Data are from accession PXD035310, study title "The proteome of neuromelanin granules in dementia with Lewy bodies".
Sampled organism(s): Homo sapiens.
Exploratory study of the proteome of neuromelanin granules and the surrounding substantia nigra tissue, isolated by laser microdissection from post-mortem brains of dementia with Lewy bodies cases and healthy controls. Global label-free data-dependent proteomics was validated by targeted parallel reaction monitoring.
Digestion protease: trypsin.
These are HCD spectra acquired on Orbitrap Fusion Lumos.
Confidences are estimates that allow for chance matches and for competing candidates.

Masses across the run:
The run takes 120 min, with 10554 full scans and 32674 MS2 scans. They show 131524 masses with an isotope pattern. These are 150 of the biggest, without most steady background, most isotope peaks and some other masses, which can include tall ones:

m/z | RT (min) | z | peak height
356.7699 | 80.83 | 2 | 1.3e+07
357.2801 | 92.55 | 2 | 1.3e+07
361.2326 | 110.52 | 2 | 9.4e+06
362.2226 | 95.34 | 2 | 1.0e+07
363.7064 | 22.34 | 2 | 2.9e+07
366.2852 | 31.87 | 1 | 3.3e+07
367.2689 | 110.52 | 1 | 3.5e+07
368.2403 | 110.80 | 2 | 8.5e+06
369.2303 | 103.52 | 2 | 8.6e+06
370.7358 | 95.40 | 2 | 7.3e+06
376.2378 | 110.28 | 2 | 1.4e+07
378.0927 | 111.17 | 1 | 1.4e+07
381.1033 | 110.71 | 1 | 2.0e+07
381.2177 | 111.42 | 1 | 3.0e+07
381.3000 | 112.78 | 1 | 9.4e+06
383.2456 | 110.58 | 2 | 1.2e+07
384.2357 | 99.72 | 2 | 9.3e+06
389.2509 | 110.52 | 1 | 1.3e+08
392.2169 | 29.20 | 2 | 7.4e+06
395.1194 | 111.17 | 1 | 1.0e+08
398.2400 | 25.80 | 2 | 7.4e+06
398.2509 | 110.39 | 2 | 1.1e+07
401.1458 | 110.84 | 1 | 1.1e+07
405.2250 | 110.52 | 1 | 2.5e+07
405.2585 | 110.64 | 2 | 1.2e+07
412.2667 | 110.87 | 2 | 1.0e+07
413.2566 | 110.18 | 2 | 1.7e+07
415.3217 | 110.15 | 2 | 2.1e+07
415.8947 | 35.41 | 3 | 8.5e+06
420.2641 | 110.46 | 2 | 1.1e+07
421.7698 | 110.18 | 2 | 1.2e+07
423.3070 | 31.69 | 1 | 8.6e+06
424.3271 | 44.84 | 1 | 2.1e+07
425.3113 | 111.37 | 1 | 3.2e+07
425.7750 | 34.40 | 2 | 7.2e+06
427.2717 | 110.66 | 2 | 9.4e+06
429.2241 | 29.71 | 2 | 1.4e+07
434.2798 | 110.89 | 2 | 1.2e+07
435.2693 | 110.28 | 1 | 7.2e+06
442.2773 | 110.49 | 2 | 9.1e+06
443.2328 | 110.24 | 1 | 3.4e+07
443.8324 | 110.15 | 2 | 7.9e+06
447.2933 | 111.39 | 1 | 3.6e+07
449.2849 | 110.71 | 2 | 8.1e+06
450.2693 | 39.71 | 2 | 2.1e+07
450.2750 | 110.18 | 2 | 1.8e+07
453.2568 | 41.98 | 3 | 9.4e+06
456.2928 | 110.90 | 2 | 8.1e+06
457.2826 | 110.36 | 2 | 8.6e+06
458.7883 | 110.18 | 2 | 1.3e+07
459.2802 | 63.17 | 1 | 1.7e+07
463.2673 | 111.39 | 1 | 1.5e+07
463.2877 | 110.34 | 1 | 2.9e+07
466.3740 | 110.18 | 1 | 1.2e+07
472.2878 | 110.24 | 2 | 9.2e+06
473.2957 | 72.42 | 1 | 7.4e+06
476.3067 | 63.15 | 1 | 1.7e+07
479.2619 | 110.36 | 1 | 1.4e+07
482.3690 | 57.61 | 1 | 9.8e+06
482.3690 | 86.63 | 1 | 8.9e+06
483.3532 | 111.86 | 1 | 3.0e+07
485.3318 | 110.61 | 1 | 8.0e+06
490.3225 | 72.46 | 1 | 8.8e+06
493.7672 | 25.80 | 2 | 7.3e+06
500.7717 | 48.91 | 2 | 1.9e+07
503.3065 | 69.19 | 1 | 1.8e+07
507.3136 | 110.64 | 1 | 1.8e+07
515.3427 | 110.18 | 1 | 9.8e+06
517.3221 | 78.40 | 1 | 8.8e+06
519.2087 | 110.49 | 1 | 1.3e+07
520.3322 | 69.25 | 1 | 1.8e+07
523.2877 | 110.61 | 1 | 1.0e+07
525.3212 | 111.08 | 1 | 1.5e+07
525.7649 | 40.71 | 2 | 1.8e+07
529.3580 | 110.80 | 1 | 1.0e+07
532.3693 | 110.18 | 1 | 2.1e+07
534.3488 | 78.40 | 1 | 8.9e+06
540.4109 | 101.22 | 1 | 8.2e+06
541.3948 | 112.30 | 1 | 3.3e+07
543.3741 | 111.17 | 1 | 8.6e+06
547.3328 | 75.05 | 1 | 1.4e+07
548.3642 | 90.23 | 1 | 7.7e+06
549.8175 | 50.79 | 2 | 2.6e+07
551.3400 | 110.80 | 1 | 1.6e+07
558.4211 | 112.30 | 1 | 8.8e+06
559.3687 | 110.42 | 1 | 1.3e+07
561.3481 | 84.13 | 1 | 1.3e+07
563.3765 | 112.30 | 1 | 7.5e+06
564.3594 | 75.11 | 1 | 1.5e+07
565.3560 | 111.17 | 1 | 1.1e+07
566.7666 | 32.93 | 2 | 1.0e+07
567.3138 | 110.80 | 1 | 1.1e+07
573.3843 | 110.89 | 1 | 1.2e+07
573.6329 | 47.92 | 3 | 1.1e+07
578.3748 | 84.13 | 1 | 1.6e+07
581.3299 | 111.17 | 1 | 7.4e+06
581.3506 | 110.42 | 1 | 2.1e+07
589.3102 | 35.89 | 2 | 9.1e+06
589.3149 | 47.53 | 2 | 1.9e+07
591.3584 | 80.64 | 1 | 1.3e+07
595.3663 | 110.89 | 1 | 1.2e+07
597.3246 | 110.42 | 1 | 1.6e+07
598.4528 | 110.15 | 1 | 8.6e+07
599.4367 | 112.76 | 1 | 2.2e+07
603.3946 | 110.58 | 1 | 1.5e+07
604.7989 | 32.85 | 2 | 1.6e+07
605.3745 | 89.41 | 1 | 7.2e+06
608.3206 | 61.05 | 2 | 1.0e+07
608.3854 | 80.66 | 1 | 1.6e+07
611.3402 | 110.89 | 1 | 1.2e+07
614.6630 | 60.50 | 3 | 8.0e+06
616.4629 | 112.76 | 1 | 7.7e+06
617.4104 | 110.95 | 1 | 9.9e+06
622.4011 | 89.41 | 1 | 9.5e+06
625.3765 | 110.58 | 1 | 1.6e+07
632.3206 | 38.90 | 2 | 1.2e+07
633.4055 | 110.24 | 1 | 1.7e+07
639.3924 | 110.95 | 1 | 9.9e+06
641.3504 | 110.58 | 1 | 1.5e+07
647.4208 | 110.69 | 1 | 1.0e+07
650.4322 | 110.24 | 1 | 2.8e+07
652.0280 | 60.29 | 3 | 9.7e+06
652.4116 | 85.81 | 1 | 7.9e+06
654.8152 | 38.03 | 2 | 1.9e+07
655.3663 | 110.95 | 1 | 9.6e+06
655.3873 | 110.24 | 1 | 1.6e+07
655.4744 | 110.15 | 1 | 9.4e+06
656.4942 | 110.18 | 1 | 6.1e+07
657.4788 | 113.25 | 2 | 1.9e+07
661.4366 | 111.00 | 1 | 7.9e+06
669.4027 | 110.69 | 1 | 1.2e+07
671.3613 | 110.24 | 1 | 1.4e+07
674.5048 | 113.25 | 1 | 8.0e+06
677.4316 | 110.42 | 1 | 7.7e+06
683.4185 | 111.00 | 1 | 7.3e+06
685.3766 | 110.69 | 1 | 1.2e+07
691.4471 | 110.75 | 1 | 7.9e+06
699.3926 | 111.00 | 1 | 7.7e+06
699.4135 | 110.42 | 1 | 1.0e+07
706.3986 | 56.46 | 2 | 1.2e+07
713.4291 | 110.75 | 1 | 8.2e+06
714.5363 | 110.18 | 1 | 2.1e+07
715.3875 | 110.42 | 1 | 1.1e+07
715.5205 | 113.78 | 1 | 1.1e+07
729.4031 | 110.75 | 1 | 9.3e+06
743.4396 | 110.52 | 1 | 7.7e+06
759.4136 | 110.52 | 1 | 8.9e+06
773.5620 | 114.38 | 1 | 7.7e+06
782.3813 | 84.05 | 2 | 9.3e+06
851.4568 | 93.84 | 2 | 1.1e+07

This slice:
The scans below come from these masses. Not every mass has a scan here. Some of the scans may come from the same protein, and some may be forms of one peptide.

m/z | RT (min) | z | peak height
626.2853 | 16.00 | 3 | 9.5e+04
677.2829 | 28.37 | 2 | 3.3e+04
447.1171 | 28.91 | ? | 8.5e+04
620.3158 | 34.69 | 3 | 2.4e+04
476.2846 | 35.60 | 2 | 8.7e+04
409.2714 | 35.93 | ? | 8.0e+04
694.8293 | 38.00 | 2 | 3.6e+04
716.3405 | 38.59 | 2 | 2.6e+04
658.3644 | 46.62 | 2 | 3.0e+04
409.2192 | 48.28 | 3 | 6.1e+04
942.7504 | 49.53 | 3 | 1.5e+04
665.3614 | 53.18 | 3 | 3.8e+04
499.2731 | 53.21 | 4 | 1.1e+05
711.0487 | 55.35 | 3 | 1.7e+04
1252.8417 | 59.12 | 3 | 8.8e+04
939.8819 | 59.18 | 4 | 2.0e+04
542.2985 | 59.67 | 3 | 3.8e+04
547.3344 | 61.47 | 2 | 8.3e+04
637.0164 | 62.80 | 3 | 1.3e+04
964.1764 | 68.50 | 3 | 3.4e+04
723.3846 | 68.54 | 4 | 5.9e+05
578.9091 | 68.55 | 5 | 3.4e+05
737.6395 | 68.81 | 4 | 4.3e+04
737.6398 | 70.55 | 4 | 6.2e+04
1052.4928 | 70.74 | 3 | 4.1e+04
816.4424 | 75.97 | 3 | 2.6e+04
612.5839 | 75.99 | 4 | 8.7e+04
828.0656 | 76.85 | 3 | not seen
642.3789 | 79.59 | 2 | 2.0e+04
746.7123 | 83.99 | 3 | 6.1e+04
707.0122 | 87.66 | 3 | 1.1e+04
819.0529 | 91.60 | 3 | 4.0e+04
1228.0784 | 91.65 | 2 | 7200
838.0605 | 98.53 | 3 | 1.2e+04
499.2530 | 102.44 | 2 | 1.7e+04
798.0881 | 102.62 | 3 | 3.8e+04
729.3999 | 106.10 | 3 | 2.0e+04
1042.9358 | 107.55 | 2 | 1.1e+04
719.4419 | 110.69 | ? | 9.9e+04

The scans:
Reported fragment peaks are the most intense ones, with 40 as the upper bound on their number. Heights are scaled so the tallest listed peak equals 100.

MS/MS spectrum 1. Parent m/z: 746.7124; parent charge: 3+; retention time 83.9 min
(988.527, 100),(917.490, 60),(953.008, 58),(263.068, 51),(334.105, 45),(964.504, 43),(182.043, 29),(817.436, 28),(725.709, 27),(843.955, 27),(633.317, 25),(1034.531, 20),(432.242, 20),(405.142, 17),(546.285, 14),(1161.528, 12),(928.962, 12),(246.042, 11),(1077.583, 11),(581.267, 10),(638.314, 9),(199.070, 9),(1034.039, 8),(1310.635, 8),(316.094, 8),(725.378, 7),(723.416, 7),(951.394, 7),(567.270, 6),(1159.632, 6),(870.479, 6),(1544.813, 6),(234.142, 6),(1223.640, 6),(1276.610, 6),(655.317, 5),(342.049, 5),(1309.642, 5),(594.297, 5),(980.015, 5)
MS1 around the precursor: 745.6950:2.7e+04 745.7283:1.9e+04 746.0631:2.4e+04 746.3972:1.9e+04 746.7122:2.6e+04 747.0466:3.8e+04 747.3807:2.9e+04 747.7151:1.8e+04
Candidates, best first:
#1 DM(ox)AAFNERPIIFALSNPTSK, near certain, 99%
From: NADP-dependent malic enzyme (ME1, P48163)
Peak identities: {"y2": 234.142, "y4": 432.242, "y5": 546.285, "y6": 633.317, "y8": 817.436, "y9": 964.504, "y10": 1077.583, "y15++": 843.955, "y16++": 917.490, "y17++": 953.008, "y18++": 988.527, "b2": 263.068, "b3": 334.105, "b4": 405.142, "b8": 951.394, "b10": 1161.528, "b10++": 581.267, "y18-NH3++": 980.015, "b2-CH4SO": 199.070, "b3-H2O": 316.094, "parent-CH4SO+++": 725.378}

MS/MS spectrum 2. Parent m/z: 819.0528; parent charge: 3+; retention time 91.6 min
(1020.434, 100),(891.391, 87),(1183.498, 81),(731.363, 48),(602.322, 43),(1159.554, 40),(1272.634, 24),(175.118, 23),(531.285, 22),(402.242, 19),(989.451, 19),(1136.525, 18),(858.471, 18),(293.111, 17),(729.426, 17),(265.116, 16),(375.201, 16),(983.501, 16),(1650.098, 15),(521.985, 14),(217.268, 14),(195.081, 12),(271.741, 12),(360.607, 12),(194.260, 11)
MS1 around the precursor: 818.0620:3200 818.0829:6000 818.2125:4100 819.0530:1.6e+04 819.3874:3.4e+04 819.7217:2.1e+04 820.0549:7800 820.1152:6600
Candidates, best first:
#1 IFNIQLEDEGIYEC(cam)EAENIR, near certain, 99%
From: Contactin-1 (CNTN1, Q12860)
Peak identities: {"y1": 175.118, "y3": 402.242, "y4": 531.285, "y5": 602.322, "y6": 731.363, "y7": 891.391, "y8": 1020.434, "y9": 1183.498, "b3": 375.201, "b6": 729.426, "b7": 858.471, "b10": 1159.554, "b11": 1272.634, "YE-CO internal": 265.116, "YE internal": 293.111}

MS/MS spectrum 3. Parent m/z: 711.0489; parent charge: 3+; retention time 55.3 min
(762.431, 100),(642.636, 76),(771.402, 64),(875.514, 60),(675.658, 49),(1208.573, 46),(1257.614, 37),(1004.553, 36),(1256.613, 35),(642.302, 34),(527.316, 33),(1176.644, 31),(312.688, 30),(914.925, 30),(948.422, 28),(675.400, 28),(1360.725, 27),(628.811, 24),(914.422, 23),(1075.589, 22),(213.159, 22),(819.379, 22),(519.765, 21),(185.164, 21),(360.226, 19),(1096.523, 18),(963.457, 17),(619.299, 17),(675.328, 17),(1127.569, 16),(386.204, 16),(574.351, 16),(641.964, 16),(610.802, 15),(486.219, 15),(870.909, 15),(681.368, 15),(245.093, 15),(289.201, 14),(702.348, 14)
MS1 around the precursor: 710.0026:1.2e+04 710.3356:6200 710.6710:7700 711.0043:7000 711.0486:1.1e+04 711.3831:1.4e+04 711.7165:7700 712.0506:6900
Candidates, best first:
#1 (cam)-KVLEPM(ox)PSTAEISTSGAVLK, long shot, 35%
#2 K(cam)VLEPM(ox)PSTAEISTSGAVLK, long shot, 15%
#3 KVLE(cam)PM(ox)PSTAEISTSGAVLK, long shot, 10%
#4 anything else, toss-up, 40%
Too few site-determining ions to place the modification firmly.
From: Contactin-1 (CNTN1, Q12860), if the peptide is right
Peak identities (best match): {"y6": 574.351, "y7": 675.400, "y8": 762.431, "y9": 875.514, "y10": 1004.553, "y11": 1075.589, "y12": 1176.644, "y14": 1360.725, "b4": 527.316, "b5++": 312.688, "b6": 771.402, "b6++": 386.204, "b10": 1127.569, "b11": 1256.613, "b11++": 628.811, "b9-H2O++": 519.765, "VL-CO internal": 185.164, "VL internal": 213.159, "PM(ox) internal": 245.093, "PSTAE internal": 486.219, "b11 isotope": 1257.614}

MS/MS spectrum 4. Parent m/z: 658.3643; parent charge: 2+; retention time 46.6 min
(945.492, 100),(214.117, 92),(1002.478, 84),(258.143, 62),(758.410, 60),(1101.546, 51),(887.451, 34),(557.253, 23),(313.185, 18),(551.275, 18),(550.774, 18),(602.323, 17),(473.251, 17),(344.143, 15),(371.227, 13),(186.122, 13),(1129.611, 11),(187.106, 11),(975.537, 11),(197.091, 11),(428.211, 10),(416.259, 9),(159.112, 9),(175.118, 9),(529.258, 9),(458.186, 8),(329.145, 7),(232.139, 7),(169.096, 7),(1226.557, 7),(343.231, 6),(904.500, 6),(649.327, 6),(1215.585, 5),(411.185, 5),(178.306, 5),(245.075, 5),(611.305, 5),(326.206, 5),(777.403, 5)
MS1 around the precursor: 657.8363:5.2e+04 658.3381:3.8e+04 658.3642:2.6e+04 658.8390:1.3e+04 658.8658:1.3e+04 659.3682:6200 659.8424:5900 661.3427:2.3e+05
Candidates, best first:
#1 SVALPASSALSANK, very likely, 90%
From: Metabotropic glycine receptor (GPR158, Q5T848)
Peak identities: {"y8": 777.403, "y10": 945.492, "y10++": 473.251, "y12": 1129.611, "b2": 187.106, "b3": 258.143, "b4": 371.227, "b2-H2O": 169.096, "a2": 159.112, "a4": 343.231}
Likely interfering peptide: VNVDEVGGEALGR, charge 2, m/z 657.84; its peaks: y1 175.118, b2 214.117, y2 232.139, b3 313.185, y4 416.259, b4 428.211, b5 557.253, y6 602.323, y8 758.410, y9 887.451, y10 1002.478, y11 1101.546, y12 1215.585

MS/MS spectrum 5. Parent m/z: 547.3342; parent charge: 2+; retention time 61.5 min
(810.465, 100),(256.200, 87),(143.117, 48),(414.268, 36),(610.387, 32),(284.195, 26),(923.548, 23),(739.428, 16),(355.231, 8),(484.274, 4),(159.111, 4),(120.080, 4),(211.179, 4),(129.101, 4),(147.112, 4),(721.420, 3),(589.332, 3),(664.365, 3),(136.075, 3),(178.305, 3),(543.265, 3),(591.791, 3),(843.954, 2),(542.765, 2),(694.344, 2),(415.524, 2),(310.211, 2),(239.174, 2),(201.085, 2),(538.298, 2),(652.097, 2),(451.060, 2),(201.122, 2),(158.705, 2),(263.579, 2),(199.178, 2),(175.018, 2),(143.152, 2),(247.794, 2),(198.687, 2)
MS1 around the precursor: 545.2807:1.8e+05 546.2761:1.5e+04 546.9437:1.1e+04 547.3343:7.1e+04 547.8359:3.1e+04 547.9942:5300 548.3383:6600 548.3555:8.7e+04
Candidates, best first:
#1 (cam)-LLAEPVPGIK, very likely, 85%
#2 anything else, long shot, 15%
From: Ubiquitin-conjugating enzyme E2 N (UBE2N, P61088) (or a close relative)
Peak identities: {"y1": 147.112, "y4": 414.268, "y6": 610.387, "y7": 739.428, "y8": 810.465, "y9": 923.548, "b2": 284.195, "b3": 355.231, "b4": 484.274, "y1-H2O": 129.101, "y7-H2O": 721.420, "a1": 143.117, "a2": 256.200, "AE internal": 201.085}

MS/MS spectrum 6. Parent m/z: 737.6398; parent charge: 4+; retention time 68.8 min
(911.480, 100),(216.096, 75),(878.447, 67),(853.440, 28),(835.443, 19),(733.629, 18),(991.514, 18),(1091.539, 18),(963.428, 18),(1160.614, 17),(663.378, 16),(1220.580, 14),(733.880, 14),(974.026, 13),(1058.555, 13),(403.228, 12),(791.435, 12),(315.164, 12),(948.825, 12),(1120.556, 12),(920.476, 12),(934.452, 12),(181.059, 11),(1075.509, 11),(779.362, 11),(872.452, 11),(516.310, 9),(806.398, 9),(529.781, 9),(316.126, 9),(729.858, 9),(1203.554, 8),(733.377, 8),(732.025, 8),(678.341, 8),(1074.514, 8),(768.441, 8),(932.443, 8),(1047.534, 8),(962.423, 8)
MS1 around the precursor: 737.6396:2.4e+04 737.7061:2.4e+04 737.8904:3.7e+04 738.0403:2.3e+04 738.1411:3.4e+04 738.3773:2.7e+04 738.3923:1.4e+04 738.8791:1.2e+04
Candidates, best first:
#1 SQVETDDLILKPGVVH(cam)VIDVDRGEEK, long shot, 20%
#2 SQVETDDLILKPGVVHVID(cam)VDRGEEK, long shot, 5%
#3 anything else, likely, 75%
Too few site-determining ions to place the modification firmly.
From: Aquaporin-4 (AQP4, P55087), if the peptide is right
Peak identities (best match): {"y15++": 853.440, "y17++": 974.026, "y22+++": 835.443, "y24+++": 911.480, "b2": 216.096, "b3": 315.164, "b19++": 1058.555, "parent-NH3++++": 733.377, "parent-NH3++++ isotope": 733.629, "parent-NH3++++ 2nd isotope": 733.880}

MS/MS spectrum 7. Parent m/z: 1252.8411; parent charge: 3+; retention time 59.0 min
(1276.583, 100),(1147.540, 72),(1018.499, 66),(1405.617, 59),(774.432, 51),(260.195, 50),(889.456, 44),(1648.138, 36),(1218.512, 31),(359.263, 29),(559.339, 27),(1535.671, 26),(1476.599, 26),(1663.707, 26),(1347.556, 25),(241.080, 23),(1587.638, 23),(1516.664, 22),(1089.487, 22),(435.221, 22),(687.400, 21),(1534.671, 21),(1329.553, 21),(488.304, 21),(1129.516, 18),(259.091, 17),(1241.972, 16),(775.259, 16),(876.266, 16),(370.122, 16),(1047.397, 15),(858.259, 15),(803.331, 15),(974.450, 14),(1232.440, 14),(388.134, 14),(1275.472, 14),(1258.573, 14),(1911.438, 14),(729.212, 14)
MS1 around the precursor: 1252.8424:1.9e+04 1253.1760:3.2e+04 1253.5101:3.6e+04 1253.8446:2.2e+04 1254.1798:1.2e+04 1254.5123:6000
Candidates, best first:
#1 ELGYPREEDEEEEEDDEEEEEEEDSQAEVLK, near certain, 99%
From: Protein phosphatase 1 regulatory subunit 1B (PPP1R1B, Q9UD71)
Peak identities: {"y2": 260.195, "y3": 359.263, "y4": 488.304, "y5": 559.339, "y6": 687.400, "y7": 774.432, "y8": 889.456, "y9": 1018.499, "y10": 1147.540, "y11": 1276.583, "y12": 1405.617, "y13": 1534.671, "y14": 1663.707, "b8": 974.450, "b9": 1089.487, "b10": 1218.512, "b11": 1347.556, "b12": 1476.599, "b13++": 803.331, "b17++": 1047.397, "y11-H2O": 1258.573, "y13-H2O": 1516.664, "b11-H2O": 1329.553, "b13-H2O": 1587.638, "b20-NH3++": 1232.440, "EE-H2O internal": 241.080, "EE internal": 259.091, "EEE-H2O internal": 370.122, "EEE internal": 388.134, "y13 isotope": 1535.671}

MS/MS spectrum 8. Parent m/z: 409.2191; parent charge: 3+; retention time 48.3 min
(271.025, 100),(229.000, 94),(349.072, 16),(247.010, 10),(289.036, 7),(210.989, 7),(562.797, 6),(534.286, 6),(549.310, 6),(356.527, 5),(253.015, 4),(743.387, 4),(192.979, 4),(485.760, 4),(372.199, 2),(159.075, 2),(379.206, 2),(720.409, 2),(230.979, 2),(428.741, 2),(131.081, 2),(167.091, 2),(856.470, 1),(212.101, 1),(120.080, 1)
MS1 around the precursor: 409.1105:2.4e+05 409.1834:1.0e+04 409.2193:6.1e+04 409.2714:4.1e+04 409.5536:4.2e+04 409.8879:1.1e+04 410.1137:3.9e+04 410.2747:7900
Candidates, best first:
#1 TGPNLH(cam)GLFGR, toss-up, 40%
#2 anything else, toss-up, 60%
From: Cytochrome c (CYCS, P99999), if the peptide is right
Peak identities: {"y3": 379.206, "y5": 549.310, "y6": 743.387, "y6++": 372.199, "y7": 856.470, "y7++": 428.741, "y8++": 485.760, "y9++": 534.286, "y9+++": 356.527, "y10++": 562.797, "b2": 159.075, "a2": 131.081, "imm F": 120.080}

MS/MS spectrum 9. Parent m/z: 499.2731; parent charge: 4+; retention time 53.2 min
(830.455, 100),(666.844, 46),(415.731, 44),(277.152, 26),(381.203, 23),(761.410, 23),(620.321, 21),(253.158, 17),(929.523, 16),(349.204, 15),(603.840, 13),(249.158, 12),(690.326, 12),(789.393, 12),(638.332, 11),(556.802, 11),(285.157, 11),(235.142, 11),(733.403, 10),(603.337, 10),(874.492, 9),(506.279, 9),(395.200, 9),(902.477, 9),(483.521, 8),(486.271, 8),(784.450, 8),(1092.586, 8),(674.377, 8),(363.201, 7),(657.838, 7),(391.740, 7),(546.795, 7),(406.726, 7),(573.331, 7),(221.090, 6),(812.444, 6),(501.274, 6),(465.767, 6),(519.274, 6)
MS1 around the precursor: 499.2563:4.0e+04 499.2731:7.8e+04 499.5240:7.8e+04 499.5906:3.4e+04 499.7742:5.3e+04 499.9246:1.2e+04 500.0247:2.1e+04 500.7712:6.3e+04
Candidates, best first:
#1 M(ox)KPLM(ox)GVIYVPLTDKEK, near certain, 99%
From: Protein-L-isoaspartate(D-aspartate) O-methyltransferase (PCMT1, P22061)
Peak identities: {"y4": 519.274, "y5": 620.321, "y6": 733.403, "y7": 830.455, "y7++": 415.731, "y8": 929.523, "y9": 1092.586, "y9++": 546.795, "y10++": 603.337, "b4": 486.271, "b6": 690.326, "b7": 789.393, "b7++": 395.200, "b8": 902.477, "y7-H2O": 812.444, "y7-H2O++": 406.726, "IY-CO internal": 249.158, "IY internal": 277.152, "y10++ isotope": 603.840}

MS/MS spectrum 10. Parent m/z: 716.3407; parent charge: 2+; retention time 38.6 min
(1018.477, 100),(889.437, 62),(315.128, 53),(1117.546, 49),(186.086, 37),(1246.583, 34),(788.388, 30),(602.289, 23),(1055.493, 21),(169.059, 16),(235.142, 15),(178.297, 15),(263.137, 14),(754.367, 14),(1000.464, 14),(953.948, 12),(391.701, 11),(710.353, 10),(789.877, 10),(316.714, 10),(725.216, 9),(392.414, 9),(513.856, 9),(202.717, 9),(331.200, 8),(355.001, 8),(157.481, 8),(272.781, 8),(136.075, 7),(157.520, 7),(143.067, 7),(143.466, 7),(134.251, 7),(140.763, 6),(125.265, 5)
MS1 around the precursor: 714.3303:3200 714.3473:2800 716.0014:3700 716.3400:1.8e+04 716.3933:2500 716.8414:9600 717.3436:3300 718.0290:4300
Candidates, best first:
#1 GQEVETSVTYYR, near certain, 99%
From: Cytochrome b5 type B (CYB5B, O43169)
Peak identities: {"y4": 602.289, "y6": 788.388, "y7": 889.437, "y8": 1018.477, "y9": 1117.546, "y10": 1246.583, "b2": 186.086, "b3": 315.128, "y8-H2O": 1000.464, "b2-NH3": 169.059, "imm Y": 136.075}

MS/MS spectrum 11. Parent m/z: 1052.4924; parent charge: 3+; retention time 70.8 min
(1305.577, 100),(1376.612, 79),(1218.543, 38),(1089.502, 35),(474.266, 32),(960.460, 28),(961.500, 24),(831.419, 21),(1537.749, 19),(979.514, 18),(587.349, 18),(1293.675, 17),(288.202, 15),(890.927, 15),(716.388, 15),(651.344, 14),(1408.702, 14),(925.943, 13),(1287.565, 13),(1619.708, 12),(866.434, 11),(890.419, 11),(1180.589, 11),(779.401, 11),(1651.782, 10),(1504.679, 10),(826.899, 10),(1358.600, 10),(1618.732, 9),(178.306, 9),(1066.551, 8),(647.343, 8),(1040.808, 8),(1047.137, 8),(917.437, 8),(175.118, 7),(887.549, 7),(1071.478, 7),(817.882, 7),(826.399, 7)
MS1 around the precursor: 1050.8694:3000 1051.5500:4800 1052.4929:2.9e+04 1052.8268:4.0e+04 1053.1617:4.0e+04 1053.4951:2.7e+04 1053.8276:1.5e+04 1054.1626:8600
Candidates, best first:
#1 IAESHLQSISNLN(deam)ENQASEEEDELGELR, very likely, 95%
From: Protein phosphatase 1 regulatory subunit 1B (PPP1R1B, Q9UD71)
Peak identities: {"y1": 175.118, "y2": 288.202, "y4": 474.266, "y5": 587.349, "y6": 716.388, "y7": 831.419, "y8": 960.460, "y9": 1089.502, "y10": 1218.543, "y11": 1305.577, "y12": 1376.612, "y13": 1504.679, "b6": 651.344, "b7": 779.401, "b8": 866.434, "b9": 979.514, "b10": 1066.551, "b11": 1180.589, "b12": 1293.675, "b12++": 647.343, "b13": 1408.702, "b14": 1537.749, "b15": 1651.782, "b15++": 826.399, "b16++": 890.419, "b17++": 925.943, "y11-H2O": 1287.565, "y12-H2O": 1358.600, "b9-H2O": 961.500, "b15-NH3++": 817.882, "b17-NH3++": 917.437, "b15++ isotope": 826.899, "b16++ isotope": 890.927}

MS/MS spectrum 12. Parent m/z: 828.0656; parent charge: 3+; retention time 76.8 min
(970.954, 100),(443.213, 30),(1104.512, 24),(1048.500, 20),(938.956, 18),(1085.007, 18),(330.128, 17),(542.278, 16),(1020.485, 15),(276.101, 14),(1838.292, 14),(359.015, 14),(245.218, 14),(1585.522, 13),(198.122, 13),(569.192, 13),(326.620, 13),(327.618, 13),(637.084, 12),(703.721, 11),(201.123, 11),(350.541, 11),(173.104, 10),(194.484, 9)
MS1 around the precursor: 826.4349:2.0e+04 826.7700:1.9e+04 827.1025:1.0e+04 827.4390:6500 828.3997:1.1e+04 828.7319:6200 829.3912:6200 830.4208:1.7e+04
Candidates, best first:
#1 LAEEVPM(ox)DVASYLYTGDSHQLK, toss-up, 60%
#2 anything else, toss-up, 40%
From: Metabotropic glycine receptor (GPR158, Q5T848), if the peptide is right
Peak identities: {"y9": 1048.500, "y17++": 970.954, "y18++": 1020.485, "y19++": 1085.007, "b4": 443.213, "b5": 542.278, "y17-CH4SO++": 938.956, "AEE internal": 330.128}

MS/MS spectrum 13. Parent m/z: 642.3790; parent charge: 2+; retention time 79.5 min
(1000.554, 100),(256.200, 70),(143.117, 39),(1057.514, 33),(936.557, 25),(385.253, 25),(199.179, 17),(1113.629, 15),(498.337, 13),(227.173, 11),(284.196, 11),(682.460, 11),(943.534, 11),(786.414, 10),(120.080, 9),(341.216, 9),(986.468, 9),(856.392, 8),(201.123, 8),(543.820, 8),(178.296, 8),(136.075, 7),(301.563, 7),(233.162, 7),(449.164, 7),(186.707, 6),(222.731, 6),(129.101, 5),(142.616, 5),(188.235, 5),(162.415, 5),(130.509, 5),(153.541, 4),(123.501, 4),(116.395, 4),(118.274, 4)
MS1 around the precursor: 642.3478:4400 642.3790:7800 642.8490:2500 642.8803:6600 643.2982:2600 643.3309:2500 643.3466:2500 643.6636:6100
Candidates, best first:
#1 (cam)-LIGNM(ox)ALLPIR, very likely, 85%
#2 anything else, long shot, 15%
From: Actin-related protein 2/3 complex subunit 3 (ARPC3, O15145)
Peak identities: {"y3": 385.253, "y4": 498.337, "y6": 682.460, "y8": 943.534, "y9": 1000.554, "y10": 1113.629, "b2": 284.196, "b3": 341.216, "b7": 786.414, "y9-CH4SO": 936.557, "a1": 143.117, "a2": 256.200, "LL-CO internal": 199.179, "LL internal": 227.173}

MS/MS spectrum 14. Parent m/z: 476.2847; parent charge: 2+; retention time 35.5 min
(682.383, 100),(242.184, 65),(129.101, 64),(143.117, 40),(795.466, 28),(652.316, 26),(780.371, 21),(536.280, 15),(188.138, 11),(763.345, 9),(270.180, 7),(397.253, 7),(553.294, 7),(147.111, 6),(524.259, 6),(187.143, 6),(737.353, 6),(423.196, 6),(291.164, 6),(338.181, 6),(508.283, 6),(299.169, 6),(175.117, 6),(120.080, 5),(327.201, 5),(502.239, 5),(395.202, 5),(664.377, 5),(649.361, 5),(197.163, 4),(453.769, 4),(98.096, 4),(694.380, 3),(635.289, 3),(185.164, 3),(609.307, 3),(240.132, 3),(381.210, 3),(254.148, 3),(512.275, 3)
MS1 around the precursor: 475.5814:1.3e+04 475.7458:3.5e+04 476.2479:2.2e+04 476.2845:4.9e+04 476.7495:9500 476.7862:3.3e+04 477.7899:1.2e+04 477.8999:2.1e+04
Candidates, best first:
#1 (cam)-VIGIDHIK, very likely, 85%
#2 anything else, long shot, 15%
From: Protein-L-isoaspartate(D-aspartate) O-methyltransferase (PCMT1, P22061)
Peak identities: {"y1": 147.111, "y3": 397.253, "y4": 512.275, "y6": 682.383, "y7": 795.466, "b2": 270.180, "b3": 327.201, "y6-H2O": 664.377, "a1": 129.101, "a2": 242.184, "GIDH internal": 423.196}

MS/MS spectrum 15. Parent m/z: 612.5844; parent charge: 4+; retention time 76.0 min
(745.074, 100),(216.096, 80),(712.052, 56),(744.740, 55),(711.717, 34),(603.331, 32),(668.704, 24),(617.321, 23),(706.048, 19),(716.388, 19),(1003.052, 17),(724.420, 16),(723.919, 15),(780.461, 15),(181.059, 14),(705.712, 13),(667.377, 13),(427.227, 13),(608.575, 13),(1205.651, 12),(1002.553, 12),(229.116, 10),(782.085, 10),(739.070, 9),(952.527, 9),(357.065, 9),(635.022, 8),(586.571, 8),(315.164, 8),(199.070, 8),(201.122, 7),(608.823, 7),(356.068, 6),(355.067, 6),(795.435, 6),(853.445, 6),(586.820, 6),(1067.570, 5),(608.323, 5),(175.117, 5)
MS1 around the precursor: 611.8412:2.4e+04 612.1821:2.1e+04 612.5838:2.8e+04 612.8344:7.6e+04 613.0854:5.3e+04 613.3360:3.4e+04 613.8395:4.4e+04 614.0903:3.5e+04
Candidates, best first:
#1 SQVETDDLILKPGVVHVIDVDR, near certain, 99%
From: Aquaporin-4 (AQP4, P55087)
Peak identities: {"y1": 175.117, "y5": 617.321, "y6": 716.388, "y7": 853.445, "y7++": 427.227, "y11": 1205.651, "y11++": 603.331, "y12++": 667.377, "y13++": 723.919, "y14++": 780.461, "y17+++": 635.022, "y18++": 1002.553, "y18+++": 668.704, "y19+++": 711.717, "y20+++": 744.740, "b2": 216.096, "b3": 315.164, "b2-NH3": 199.070, "parent-NH3++++": 608.323, "VE-CO internal": 201.122, "VE internal": 229.116, "parent-NH3++++ isotope": 608.575, "parent-NH3++++ 2nd isotope": 608.823, "y19+++ isotope": 712.052, "y13++ isotope": 724.420, "y20+++ isotope": 745.074, "y18++ isotope": 1003.052}

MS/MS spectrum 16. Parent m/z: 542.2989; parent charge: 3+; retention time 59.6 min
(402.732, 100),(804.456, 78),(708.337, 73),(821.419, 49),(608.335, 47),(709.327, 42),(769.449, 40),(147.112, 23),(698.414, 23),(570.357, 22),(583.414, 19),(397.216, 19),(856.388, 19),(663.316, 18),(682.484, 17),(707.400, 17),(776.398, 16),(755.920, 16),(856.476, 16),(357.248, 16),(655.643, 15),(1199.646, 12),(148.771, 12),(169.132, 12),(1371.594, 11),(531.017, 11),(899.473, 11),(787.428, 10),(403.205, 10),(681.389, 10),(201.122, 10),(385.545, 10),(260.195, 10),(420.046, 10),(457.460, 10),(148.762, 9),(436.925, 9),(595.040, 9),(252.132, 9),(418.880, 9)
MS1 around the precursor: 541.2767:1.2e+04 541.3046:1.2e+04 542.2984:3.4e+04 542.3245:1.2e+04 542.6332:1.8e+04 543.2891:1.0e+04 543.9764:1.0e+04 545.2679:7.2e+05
Candidates, best first:
#1 (cam)-GGQTHLGLPVFNTVK, long shot, 25%
#2 GGQTH(cam)LGLPVFNTVK, long shot, 15%
#3 anything else, toss-up, 60%
Too few site-determining ions to place the modification firmly.
From: Succinate--CoA ligase [ADP/GDP-forming] subunit alpha, mitochondrial (SUCLG1, P53597), if the peptide is right
Peak identities (best match): {"y1": 147.112, "y5": 608.335, "y6": 707.400, "y7": 804.456, "y7++": 402.732, "y14++": 755.920, "b7": 708.337, "b8": 821.419, "y7-NH3": 787.428, "TV internal": 201.122}

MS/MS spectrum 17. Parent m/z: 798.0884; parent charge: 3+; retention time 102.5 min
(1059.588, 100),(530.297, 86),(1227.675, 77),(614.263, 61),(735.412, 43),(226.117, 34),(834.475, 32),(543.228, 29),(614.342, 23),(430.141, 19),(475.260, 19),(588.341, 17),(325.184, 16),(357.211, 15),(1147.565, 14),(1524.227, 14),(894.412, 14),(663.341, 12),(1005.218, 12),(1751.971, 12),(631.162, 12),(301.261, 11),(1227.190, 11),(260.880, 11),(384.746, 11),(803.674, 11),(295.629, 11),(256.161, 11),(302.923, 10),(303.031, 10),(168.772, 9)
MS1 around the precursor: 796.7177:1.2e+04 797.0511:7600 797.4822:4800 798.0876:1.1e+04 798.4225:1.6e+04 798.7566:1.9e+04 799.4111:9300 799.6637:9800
Candidates, best first:
#1 AAITFSTDSLSAPAPQVFLQATR, very likely, 90%
From: Metabotropic glycine receptor (GPR158, Q5T848)
Peak identities: {"y4": 475.260, "y5": 588.341, "y6": 735.412, "y7": 834.475, "y9": 1059.588, "y9++": 530.297, "y11": 1227.675, "y11++": 614.342, "b3": 256.161, "b4": 357.211, "b9": 894.412, "b12-H2O": 1147.565, "PQ internal": 226.117, "PQV internal": 325.184}

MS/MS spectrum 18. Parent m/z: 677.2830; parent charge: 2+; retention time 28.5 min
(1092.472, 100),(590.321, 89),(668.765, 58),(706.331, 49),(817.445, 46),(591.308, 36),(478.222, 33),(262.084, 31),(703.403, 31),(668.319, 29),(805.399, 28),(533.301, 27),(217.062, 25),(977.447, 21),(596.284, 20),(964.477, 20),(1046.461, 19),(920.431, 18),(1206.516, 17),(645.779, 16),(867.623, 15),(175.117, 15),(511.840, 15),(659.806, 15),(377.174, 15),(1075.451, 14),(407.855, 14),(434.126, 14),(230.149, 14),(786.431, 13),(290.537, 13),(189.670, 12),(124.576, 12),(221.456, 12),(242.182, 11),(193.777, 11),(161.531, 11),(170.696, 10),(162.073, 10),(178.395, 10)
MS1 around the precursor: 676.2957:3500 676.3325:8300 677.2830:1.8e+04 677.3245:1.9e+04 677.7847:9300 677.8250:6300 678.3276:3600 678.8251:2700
Candidates, best first:
#1 M(ox)NN(deam)GDVDLTSDR, near certain, 99%
From: Contactin-1 (CNTN1, Q12860)
Peak identities: {"y1": 175.117, "y3": 377.174, "y4": 478.222, "y5": 591.308, "y6": 706.331, "y7": 805.399, "y8": 920.431, "y9": 977.447, "y10": 1092.472, "y11": 1206.516, "b2": 262.084, "b4": 434.126, "y10-NH3": 1075.451, "parent-NH3++": 668.765}

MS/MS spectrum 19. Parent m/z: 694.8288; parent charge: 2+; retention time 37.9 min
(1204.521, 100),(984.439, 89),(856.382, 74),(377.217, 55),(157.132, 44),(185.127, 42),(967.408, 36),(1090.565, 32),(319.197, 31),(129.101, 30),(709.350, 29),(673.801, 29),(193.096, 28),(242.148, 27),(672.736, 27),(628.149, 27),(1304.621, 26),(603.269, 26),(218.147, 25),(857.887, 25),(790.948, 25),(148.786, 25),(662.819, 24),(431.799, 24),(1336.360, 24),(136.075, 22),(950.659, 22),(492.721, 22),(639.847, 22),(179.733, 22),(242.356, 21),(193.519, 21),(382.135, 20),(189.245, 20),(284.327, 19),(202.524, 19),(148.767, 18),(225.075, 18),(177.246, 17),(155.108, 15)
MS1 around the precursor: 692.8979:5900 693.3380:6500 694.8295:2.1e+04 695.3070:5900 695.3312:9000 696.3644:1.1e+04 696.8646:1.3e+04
Candidates, best first:
#1 LAGYQM(ox)NFETAK, near certain, 99%
From: Non-selective voltage-gated ion channel VDAC1 (VDAC1, P21796)
Peak identities: {"y2": 218.147, "y3": 319.197, "y6": 709.350, "y7": 856.382, "y8": 984.439, "y8++": 492.721, "y10": 1204.521, "b2": 185.127, "b3": 242.148, "y1-H2O": 129.101, "y8-NH3": 967.408, "a2": 157.132, "imm Y": 136.075}

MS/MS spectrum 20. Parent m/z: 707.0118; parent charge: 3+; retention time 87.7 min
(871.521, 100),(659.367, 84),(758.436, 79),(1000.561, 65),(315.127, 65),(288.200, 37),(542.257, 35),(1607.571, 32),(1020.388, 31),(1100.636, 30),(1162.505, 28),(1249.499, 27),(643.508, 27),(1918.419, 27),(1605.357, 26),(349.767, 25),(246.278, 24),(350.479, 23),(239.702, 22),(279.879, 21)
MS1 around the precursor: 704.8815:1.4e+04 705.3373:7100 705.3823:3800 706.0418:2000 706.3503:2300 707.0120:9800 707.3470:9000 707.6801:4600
Candidates, best first:
#1 (cam)-ADAVQDSEM(ox)VELVELEIR, toss-up, 40%
#2 anything else, toss-up, 60%
From: Elongation factor Tu, mitochondrial (TUFM, P49411), if the peptide is right
Peak identities: {"y2": 288.200, "y5": 659.367, "y6": 758.436, "y7": 871.521, "y8": 1000.561, "b3": 315.127, "b5": 542.257, "b9": 1020.388}

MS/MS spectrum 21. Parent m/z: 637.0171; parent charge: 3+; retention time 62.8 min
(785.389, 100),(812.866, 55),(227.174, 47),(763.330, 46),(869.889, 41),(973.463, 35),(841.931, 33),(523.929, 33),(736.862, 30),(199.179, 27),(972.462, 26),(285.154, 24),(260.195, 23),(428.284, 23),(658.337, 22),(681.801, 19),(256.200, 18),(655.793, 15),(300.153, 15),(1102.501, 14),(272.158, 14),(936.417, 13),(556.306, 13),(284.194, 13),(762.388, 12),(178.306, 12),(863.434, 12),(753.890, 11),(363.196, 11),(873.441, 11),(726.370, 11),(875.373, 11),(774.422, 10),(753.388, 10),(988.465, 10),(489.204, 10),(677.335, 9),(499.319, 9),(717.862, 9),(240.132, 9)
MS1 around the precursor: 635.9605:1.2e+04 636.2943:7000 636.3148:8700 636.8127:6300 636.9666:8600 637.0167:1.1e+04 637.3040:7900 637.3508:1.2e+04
Candidates, best first:
#1 IILPPEKELAM(ox)PGEDLK, long shot, 35%
#2 anything else, likely, 65%
From: Elongation factor Tu, mitochondrial (TUFM, P49411), if the peptide is right
Peak identities: {"y2": 260.195, "y6": 658.337, "y13++": 736.862, "y14++": 785.389, "y14+++": 523.929, "y15++": 841.931, "b2": 227.174, "y9-NH3": 972.462, "y14-CH4SO++": 753.388, "b16-NH3++": 873.441, "a2": 199.179, "y14-CH4SO++ isotope": 753.890}

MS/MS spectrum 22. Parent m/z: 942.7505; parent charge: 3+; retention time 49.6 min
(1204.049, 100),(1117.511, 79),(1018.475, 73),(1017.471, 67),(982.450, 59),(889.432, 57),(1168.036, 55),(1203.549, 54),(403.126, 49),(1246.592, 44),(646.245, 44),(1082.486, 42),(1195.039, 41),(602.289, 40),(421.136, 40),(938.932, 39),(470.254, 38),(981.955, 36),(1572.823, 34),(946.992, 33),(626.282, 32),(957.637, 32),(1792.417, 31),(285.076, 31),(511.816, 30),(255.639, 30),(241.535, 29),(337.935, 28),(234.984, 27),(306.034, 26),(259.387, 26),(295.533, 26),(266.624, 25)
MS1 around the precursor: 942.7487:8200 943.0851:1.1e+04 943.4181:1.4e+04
Relative to scan 10, the neutral mass is about 1394.56 Da heavier. Shared peaks include that scan's y4, y7, y8 and y10.
Candidates, best first:
#1 (ac)-SGSM(ox)ATAEASGSDGKGQEVETSVTYYR, very likely, 90%
From: Cytochrome b5 type B (CYB5B, O43169)
Peak identities: {"y4": 602.289, "y7": 889.432, "y8": 1018.475, "y10": 1246.592, "y18++": 981.955, "y19++": 1017.471, "y21++": 1117.511, "y22++": 1168.036, "y23++": 1203.549, "b4": 421.136, "y23-NH3++": 1195.039, "b4-H2O": 403.126, "b7-H2O": 646.245, "y18++ isotope": 982.450, "y23++ isotope": 1204.049}

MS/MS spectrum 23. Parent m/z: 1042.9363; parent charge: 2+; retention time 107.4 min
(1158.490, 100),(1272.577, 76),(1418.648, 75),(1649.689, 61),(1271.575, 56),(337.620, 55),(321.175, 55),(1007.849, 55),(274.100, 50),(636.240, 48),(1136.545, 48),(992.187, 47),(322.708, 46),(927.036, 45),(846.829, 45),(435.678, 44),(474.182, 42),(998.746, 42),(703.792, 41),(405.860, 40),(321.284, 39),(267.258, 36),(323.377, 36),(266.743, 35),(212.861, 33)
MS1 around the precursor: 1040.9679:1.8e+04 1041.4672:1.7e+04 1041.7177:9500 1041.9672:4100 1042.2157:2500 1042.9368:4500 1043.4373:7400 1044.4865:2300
Candidates, best first:
#1 GSEYDDFLDEFM(ox)EAVSSK, very likely, 90%
From: NADP-dependent malic enzyme (ME1, P48163)
Peak identities: {"y3": 321.175, "y10": 1158.490, "y11": 1271.575, "y12": 1418.648, "b3": 274.100, "y11 isotope": 1272.577}

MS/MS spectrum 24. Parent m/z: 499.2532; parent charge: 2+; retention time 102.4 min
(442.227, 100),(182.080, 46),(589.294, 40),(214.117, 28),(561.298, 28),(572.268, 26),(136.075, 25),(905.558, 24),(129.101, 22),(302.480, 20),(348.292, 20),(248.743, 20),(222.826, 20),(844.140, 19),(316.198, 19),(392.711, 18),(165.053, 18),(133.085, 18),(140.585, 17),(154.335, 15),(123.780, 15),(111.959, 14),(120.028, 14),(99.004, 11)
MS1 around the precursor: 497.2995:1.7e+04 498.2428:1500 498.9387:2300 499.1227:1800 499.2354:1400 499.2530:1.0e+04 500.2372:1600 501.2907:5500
Candidates, best first:
#1 (cam)-VGIDFLNY, likely, 70%
#2 anything else, long shot, 30%
From: Heat shock 70 kDa protein 12A (HSPA12A, O43301), if the peptide is right
Peak identities: {"y1": 182.080, "b2": 214.117, "b4": 442.227, "b5": 589.294, "a1": 129.101, "imm Y": 136.075}

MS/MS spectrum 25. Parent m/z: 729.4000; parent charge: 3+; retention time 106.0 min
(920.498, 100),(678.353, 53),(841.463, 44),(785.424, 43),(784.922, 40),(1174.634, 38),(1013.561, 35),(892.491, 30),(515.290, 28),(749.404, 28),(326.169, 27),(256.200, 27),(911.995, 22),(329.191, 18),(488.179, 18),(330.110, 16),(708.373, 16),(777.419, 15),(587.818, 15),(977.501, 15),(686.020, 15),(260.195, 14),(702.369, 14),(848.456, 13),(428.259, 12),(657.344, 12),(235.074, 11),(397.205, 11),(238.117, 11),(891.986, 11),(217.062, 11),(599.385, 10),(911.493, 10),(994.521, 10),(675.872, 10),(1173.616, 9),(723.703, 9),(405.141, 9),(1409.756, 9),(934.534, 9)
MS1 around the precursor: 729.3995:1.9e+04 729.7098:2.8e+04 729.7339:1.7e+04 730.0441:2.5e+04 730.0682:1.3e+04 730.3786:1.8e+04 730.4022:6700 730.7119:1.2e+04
Candidates, best first:
#1 (cam)-DLEKPFLLPVEAVYSVPGR, long shot, 25%
#2 anything else, likely, 75%
From: Elongation factor Tu, mitochondrial (TUFM, P49411), if the peptide is right
Peak identities: {"y3": 329.191, "y4": 428.259, "y5": 515.290, "y6": 678.353, "y7": 777.419, "y8": 848.456, "y9": 977.501, "y11": 1173.616, "b8": 1013.561, "b12": 1409.756, "b16-H2O++": 920.498, "PVE internal": 326.169, "PVEA internal": 397.205}

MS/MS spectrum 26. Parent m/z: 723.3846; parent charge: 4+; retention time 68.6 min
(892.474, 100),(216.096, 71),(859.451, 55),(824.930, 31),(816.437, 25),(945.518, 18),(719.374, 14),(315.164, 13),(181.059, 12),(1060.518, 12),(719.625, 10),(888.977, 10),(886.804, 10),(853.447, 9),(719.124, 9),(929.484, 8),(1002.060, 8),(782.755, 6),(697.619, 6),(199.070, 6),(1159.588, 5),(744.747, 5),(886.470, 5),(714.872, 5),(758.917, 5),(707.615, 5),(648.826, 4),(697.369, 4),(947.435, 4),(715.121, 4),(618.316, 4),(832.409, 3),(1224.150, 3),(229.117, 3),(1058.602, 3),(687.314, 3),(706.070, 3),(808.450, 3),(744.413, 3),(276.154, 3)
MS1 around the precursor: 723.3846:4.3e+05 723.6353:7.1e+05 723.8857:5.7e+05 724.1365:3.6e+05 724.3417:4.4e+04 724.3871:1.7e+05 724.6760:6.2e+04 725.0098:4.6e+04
Compared with scan 15, this peptide measures about 443.20 Da heavier. The peaks in common include scan 15's b2 and b3. Moved by the same mass, divided by the ion's charge: scan 15's y1 to 618.316 (y5 here), y5 to 1060.518 (y9 here), y6 to 1159.588 (y10 here), y7++ to 648.826 (y11++ here), y11++ to 824.930 (y15++ here).
Candidates, best first:
#1 SQVETDDLILKPGVVHVIDVDRGEEK, near certain, 99%
From: Aquaporin-4 (AQP4, P55087)
Peak identities: {"y2": 276.154, "y5": 618.316, "y7": 832.409, "y8": 947.435, "y9": 1060.518, "y10": 1159.588, "y11++": 648.826, "y15++": 824.930, "y16++": 888.977, "y17++": 945.518, "y18++": 1002.060, "y19++": 1058.602, "y19+++": 706.070, "y20+++": 744.413, "y21+++": 782.755, "y22++": 1224.150, "y22+++": 816.437, "y23+++": 859.451, "y24+++": 892.474, "b2": 216.096, "b3": 315.164, "b2-NH3": 199.070, "parent-NH3++++": 719.124, "VE internal": 229.117, "parent-NH3++++ isotope": 719.374, "parent-NH3++++ 2nd isotope": 719.625, "y20+++ isotope": 744.747}

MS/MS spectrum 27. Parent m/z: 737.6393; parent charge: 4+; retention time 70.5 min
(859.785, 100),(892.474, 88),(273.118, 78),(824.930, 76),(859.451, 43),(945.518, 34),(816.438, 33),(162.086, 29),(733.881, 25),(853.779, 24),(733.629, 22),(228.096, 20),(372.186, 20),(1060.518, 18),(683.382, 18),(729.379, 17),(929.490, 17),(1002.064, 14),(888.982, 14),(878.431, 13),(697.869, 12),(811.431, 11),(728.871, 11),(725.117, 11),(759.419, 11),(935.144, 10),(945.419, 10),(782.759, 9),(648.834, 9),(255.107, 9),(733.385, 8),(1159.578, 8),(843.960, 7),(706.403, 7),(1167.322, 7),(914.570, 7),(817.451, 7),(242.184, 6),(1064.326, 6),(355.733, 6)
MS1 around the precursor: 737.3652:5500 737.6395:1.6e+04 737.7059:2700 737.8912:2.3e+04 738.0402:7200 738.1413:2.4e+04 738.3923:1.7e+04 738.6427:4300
Candidates, best first:
#1 (cam)-SQVETDDLILKPGVVHVIDVDRGEEK, long shot, 35%
#2 anything else, likely, 65%
From: Aquaporin-4 (AQP4, P55087), if the peptide is right
Peak identities: {"y9": 1060.518, "y10": 1159.578, "y11++": 648.834, "y15++": 824.930, "y16++": 888.982, "y17++": 945.518, "y18++": 1002.064, "y21+++": 782.759, "y22+++": 816.438, "y23+++": 859.451, "y24+++": 892.474, "b2": 273.118, "b3": 372.186, "b8": 945.419, "b2-H2O": 255.107, "parent-NH3++++": 733.385, "LK internal": 242.184, "y23+++ isotope": 859.785}

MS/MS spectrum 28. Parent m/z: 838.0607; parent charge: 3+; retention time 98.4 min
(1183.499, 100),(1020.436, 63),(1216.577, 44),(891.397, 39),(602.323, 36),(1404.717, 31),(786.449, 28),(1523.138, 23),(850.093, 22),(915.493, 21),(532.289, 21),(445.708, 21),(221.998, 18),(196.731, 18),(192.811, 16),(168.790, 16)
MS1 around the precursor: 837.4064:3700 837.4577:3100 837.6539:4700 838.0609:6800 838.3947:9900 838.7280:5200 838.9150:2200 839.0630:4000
Candidates, best first:
#1 (cam)-IFNIQLEDEGIYEC(cam)EAENIR, long shot, 30%
#2 anything else, likely, 70%
From: Contactin-1 (CNTN1, Q12860), if the peptide is right
Peak identities: {"y5": 602.323, "y7": 891.397, "y8": 1020.436, "y9": 1183.499, "b6": 786.449, "b7": 915.493, "b10": 1216.577}

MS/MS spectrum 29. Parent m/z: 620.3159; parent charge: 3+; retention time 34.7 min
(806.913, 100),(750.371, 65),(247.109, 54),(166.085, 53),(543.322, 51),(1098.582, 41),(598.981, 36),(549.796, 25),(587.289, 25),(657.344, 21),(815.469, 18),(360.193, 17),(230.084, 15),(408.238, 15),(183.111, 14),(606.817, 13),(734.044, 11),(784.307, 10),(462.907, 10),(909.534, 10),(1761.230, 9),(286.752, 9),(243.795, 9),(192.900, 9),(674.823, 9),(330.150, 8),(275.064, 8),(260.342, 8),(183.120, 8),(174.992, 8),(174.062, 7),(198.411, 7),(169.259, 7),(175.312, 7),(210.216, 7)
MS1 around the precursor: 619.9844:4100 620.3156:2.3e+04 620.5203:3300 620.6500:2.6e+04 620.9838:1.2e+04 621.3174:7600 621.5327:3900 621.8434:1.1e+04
Candidates, best first:
#1 VM(ox)LGETNPADSK(cam)PGTIR, toss-up, 40%
#2 anything else, toss-up, 60%
From: Isoform 3 of Nucleoside diphosphate kinase B (NME2, P22392-2) (or a close relative), if the peptide is right
Peak identities: {"y5": 543.322, "y7": 815.469, "y7++": 408.238, "y10": 1098.582, "y10++": 549.796, "y11++": 606.817, "y12++": 657.344, "y14++": 750.371, "y15++": 806.913, "y16+++": 587.289, "b2": 247.109, "b3": 360.193, "b2-CH4SO": 183.111, "parent-CH4SO+++": 598.981}

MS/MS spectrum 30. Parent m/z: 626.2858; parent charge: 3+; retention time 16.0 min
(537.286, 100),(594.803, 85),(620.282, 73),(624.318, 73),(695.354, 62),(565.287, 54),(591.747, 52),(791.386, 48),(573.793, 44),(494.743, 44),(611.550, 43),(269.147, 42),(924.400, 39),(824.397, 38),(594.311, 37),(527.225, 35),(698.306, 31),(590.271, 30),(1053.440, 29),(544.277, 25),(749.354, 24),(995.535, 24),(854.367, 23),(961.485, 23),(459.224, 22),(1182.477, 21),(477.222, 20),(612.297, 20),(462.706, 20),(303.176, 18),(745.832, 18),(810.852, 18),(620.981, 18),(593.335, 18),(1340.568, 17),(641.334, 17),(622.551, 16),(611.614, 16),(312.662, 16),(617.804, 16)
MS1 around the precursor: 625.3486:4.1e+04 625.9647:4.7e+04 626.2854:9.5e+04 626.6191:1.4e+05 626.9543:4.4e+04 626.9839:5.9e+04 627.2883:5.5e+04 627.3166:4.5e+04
Candidates, best first:
#1 LSE(cam)HSSPEEEASPHQR, long shot, 25%
#2 (cam)-LSEHSSPEEEASPHQR, long shot, 20%
#3 LSEH(cam)SSPEEEASPHQR, long shot, 5%
#4 anything else, toss-up, 50%
Too few site-determining ions to place the modification firmly.
From: Protein phosphatase 1 regulatory subunit 1B (PPP1R1B, Q9UD71), if the peptide is right
Peak identities (best match): {"y2": 303.176, "y4": 537.286, "y4++": 269.147, "y5": 624.318, "y5++": 312.662, "y6": 695.354, "y7": 824.397, "y8++": 477.222, "y10++": 590.271, "y13++": 745.832, "b6": 698.306, "b8": 924.400, "b8++": 462.706, "b9": 1053.440, "b9++": 527.225, "b10": 1182.477, "b10++": 591.747, "parent-H2O+++": 620.282}

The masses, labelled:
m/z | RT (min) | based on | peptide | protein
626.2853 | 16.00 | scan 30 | LSE(cam)HSSPEEEASPHQR (only a guess) | PPP1R1B, if the peptide is right
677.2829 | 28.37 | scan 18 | M(ox)NN(deam)GDVDLTSDR | CNTN1
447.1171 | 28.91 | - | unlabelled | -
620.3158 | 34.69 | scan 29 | VM(ox)LGETNPADSK(cam)PGTIR (only a guess) | NME2 (or a close relative), if the peptide is right
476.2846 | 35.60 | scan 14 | (cam)-VIGIDHIK | PCMT1
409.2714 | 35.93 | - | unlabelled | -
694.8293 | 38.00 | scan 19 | LAGYQM(ox)NFETAK | VDAC1
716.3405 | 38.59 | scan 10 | GQEVETSVTYYR | CYB5B
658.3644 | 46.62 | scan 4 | SVALPASSALSANK | GPR158
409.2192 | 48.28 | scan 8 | TGPNLH(cam)GLFGR (only a guess) | CYCS, if the peptide is right
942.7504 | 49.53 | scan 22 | (ac)-SGSM(ox)ATAEASGSDGKGQEVETSVTYYR | CYB5B
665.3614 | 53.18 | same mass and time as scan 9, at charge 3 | M(ox)KPLM(ox)GVIYVPLTDKEK | PCMT1
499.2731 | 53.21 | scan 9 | M(ox)KPLM(ox)GVIYVPLTDKEK | PCMT1
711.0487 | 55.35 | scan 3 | (cam)-KVLEPM(ox)PSTAEISTSGAVLK (only a guess) | CNTN1, if the peptide is right
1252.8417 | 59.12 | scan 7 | ELGYPREEDEEEEEDDEEEEEEEDSQAEVLK | PPP1R1B
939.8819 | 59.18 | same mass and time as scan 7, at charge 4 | ELGYPREEDEEEEEDDEEEEEEEDSQAEVLK | PPP1R1B
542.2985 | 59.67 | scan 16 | (cam)-GGQTHLGLPVFNTVK (only a guess) | SUCLG1, if the peptide is right
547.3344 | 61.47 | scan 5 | (cam)-LLAEPVPGIK | UBE2N (or a close relative)
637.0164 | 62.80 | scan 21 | IILPPEKELAM(ox)PGEDLK (only a guess) | TUFM, if the peptide is right
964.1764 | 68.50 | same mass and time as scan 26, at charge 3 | SQVETDDLILKPGVVHVIDVDRGEEK | AQP4
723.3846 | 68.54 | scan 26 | SQVETDDLILKPGVVHVIDVDRGEEK | AQP4
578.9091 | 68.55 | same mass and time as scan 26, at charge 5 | SQVETDDLILKPGVVHVIDVDRGEEK | AQP4
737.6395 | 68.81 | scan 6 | SQVETDDLILKPGVVH(cam)VIDVDRGEEK (only a guess) | AQP4, if the peptide is right
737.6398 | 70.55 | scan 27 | (cam)-SQVETDDLILKPGVVHVIDVDRGEEK (only a guess) | AQP4, if the peptide is right
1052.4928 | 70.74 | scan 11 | IAESHLQSISNLN(deam)ENQASEEEDELGELR | PPP1R1B
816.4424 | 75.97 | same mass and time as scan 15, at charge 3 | SQVETDDLILKPGVVHVIDVDR | AQP4
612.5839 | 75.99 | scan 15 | SQVETDDLILKPGVVHVIDVDR | AQP4
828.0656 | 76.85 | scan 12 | LAEEVPM(ox)DVASYLYTGDSHQLK (uncertain) | GPR158, if the peptide is right
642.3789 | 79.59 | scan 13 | (cam)-LIGNM(ox)ALLPIR | ARPC3
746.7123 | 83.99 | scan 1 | DM(ox)AAFNERPIIFALSNPTSK | ME1
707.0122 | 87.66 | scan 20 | (cam)-ADAVQDSEM(ox)VELVELEIR (only a guess) | TUFM, if the peptide is right
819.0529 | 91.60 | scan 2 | IFNIQLEDEGIYEC(cam)EAENIR | CNTN1
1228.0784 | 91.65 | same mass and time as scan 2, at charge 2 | IFNIQLEDEGIYEC(cam)EAENIR | CNTN1
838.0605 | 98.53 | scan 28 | (cam)-IFNIQLEDEGIYEC(cam)EAENIR (only a guess) | CNTN1, if the peptide is right
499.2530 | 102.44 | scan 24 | (cam)-VGIDFLNY (uncertain) | HSPA12A, if the peptide is right
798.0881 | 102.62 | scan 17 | AAITFSTDSLSAPAPQVFLQATR | GPR158
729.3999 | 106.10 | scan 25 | (cam)-DLEKPFLLPVEAVYSVPGR (only a guess) | TUFM, if the peptide is right
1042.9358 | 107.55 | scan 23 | GSEYDDFLDEFM(ox)EAVSSK | ME1
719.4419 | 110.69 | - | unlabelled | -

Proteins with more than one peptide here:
- Scans 1 and 23: 2 peptides of NADP-dependent malic enzyme (ME1, P48163). These scans cover residues 218-235 and 393-412 of its 572 residues.
- Scans 2 and 18: 2 peptides of Contactin-1 (CNTN1, Q12860). These scans cover residues 79-90 and 297-316 of its 1018 residues. Scans 3 and 28 may belong here too.
- Scans 4 and 17: 2 peptides of Metabotropic glycine receptor (GPR158, Q5T848). These scans cover residues 174-196 and 1187-1200 of its 1215 residues. Scan 12 may belong here too.
- Scans 7 and 11: 2 peptides of Protein phosphatase 1 regulatory subunit 1B (PPP1R1B, Q9UD71). These scans cover residues 85-143 of its 204 residues. Scan 30 may belong here too.
- Scans 9 and 14: 2 peptides of Protein-L-isoaspartate(D-aspartate) O-methyltransferase (PCMT1, P22061). These scans cover residues 106-113 and 205-221 of its 227 residues.
- Scans 10 and 22: 2 peptides of Cytochrome b5 type B (CYB5B, O43169). These scans cover residues 2-28 of its 150 residues.
- Scans 15 and 26: 2 peptides of Aquaporin-4 (AQP4, P55087). These scans cover residues 285-310 of its 323 residues. Scans 6 and 27 may belong here too.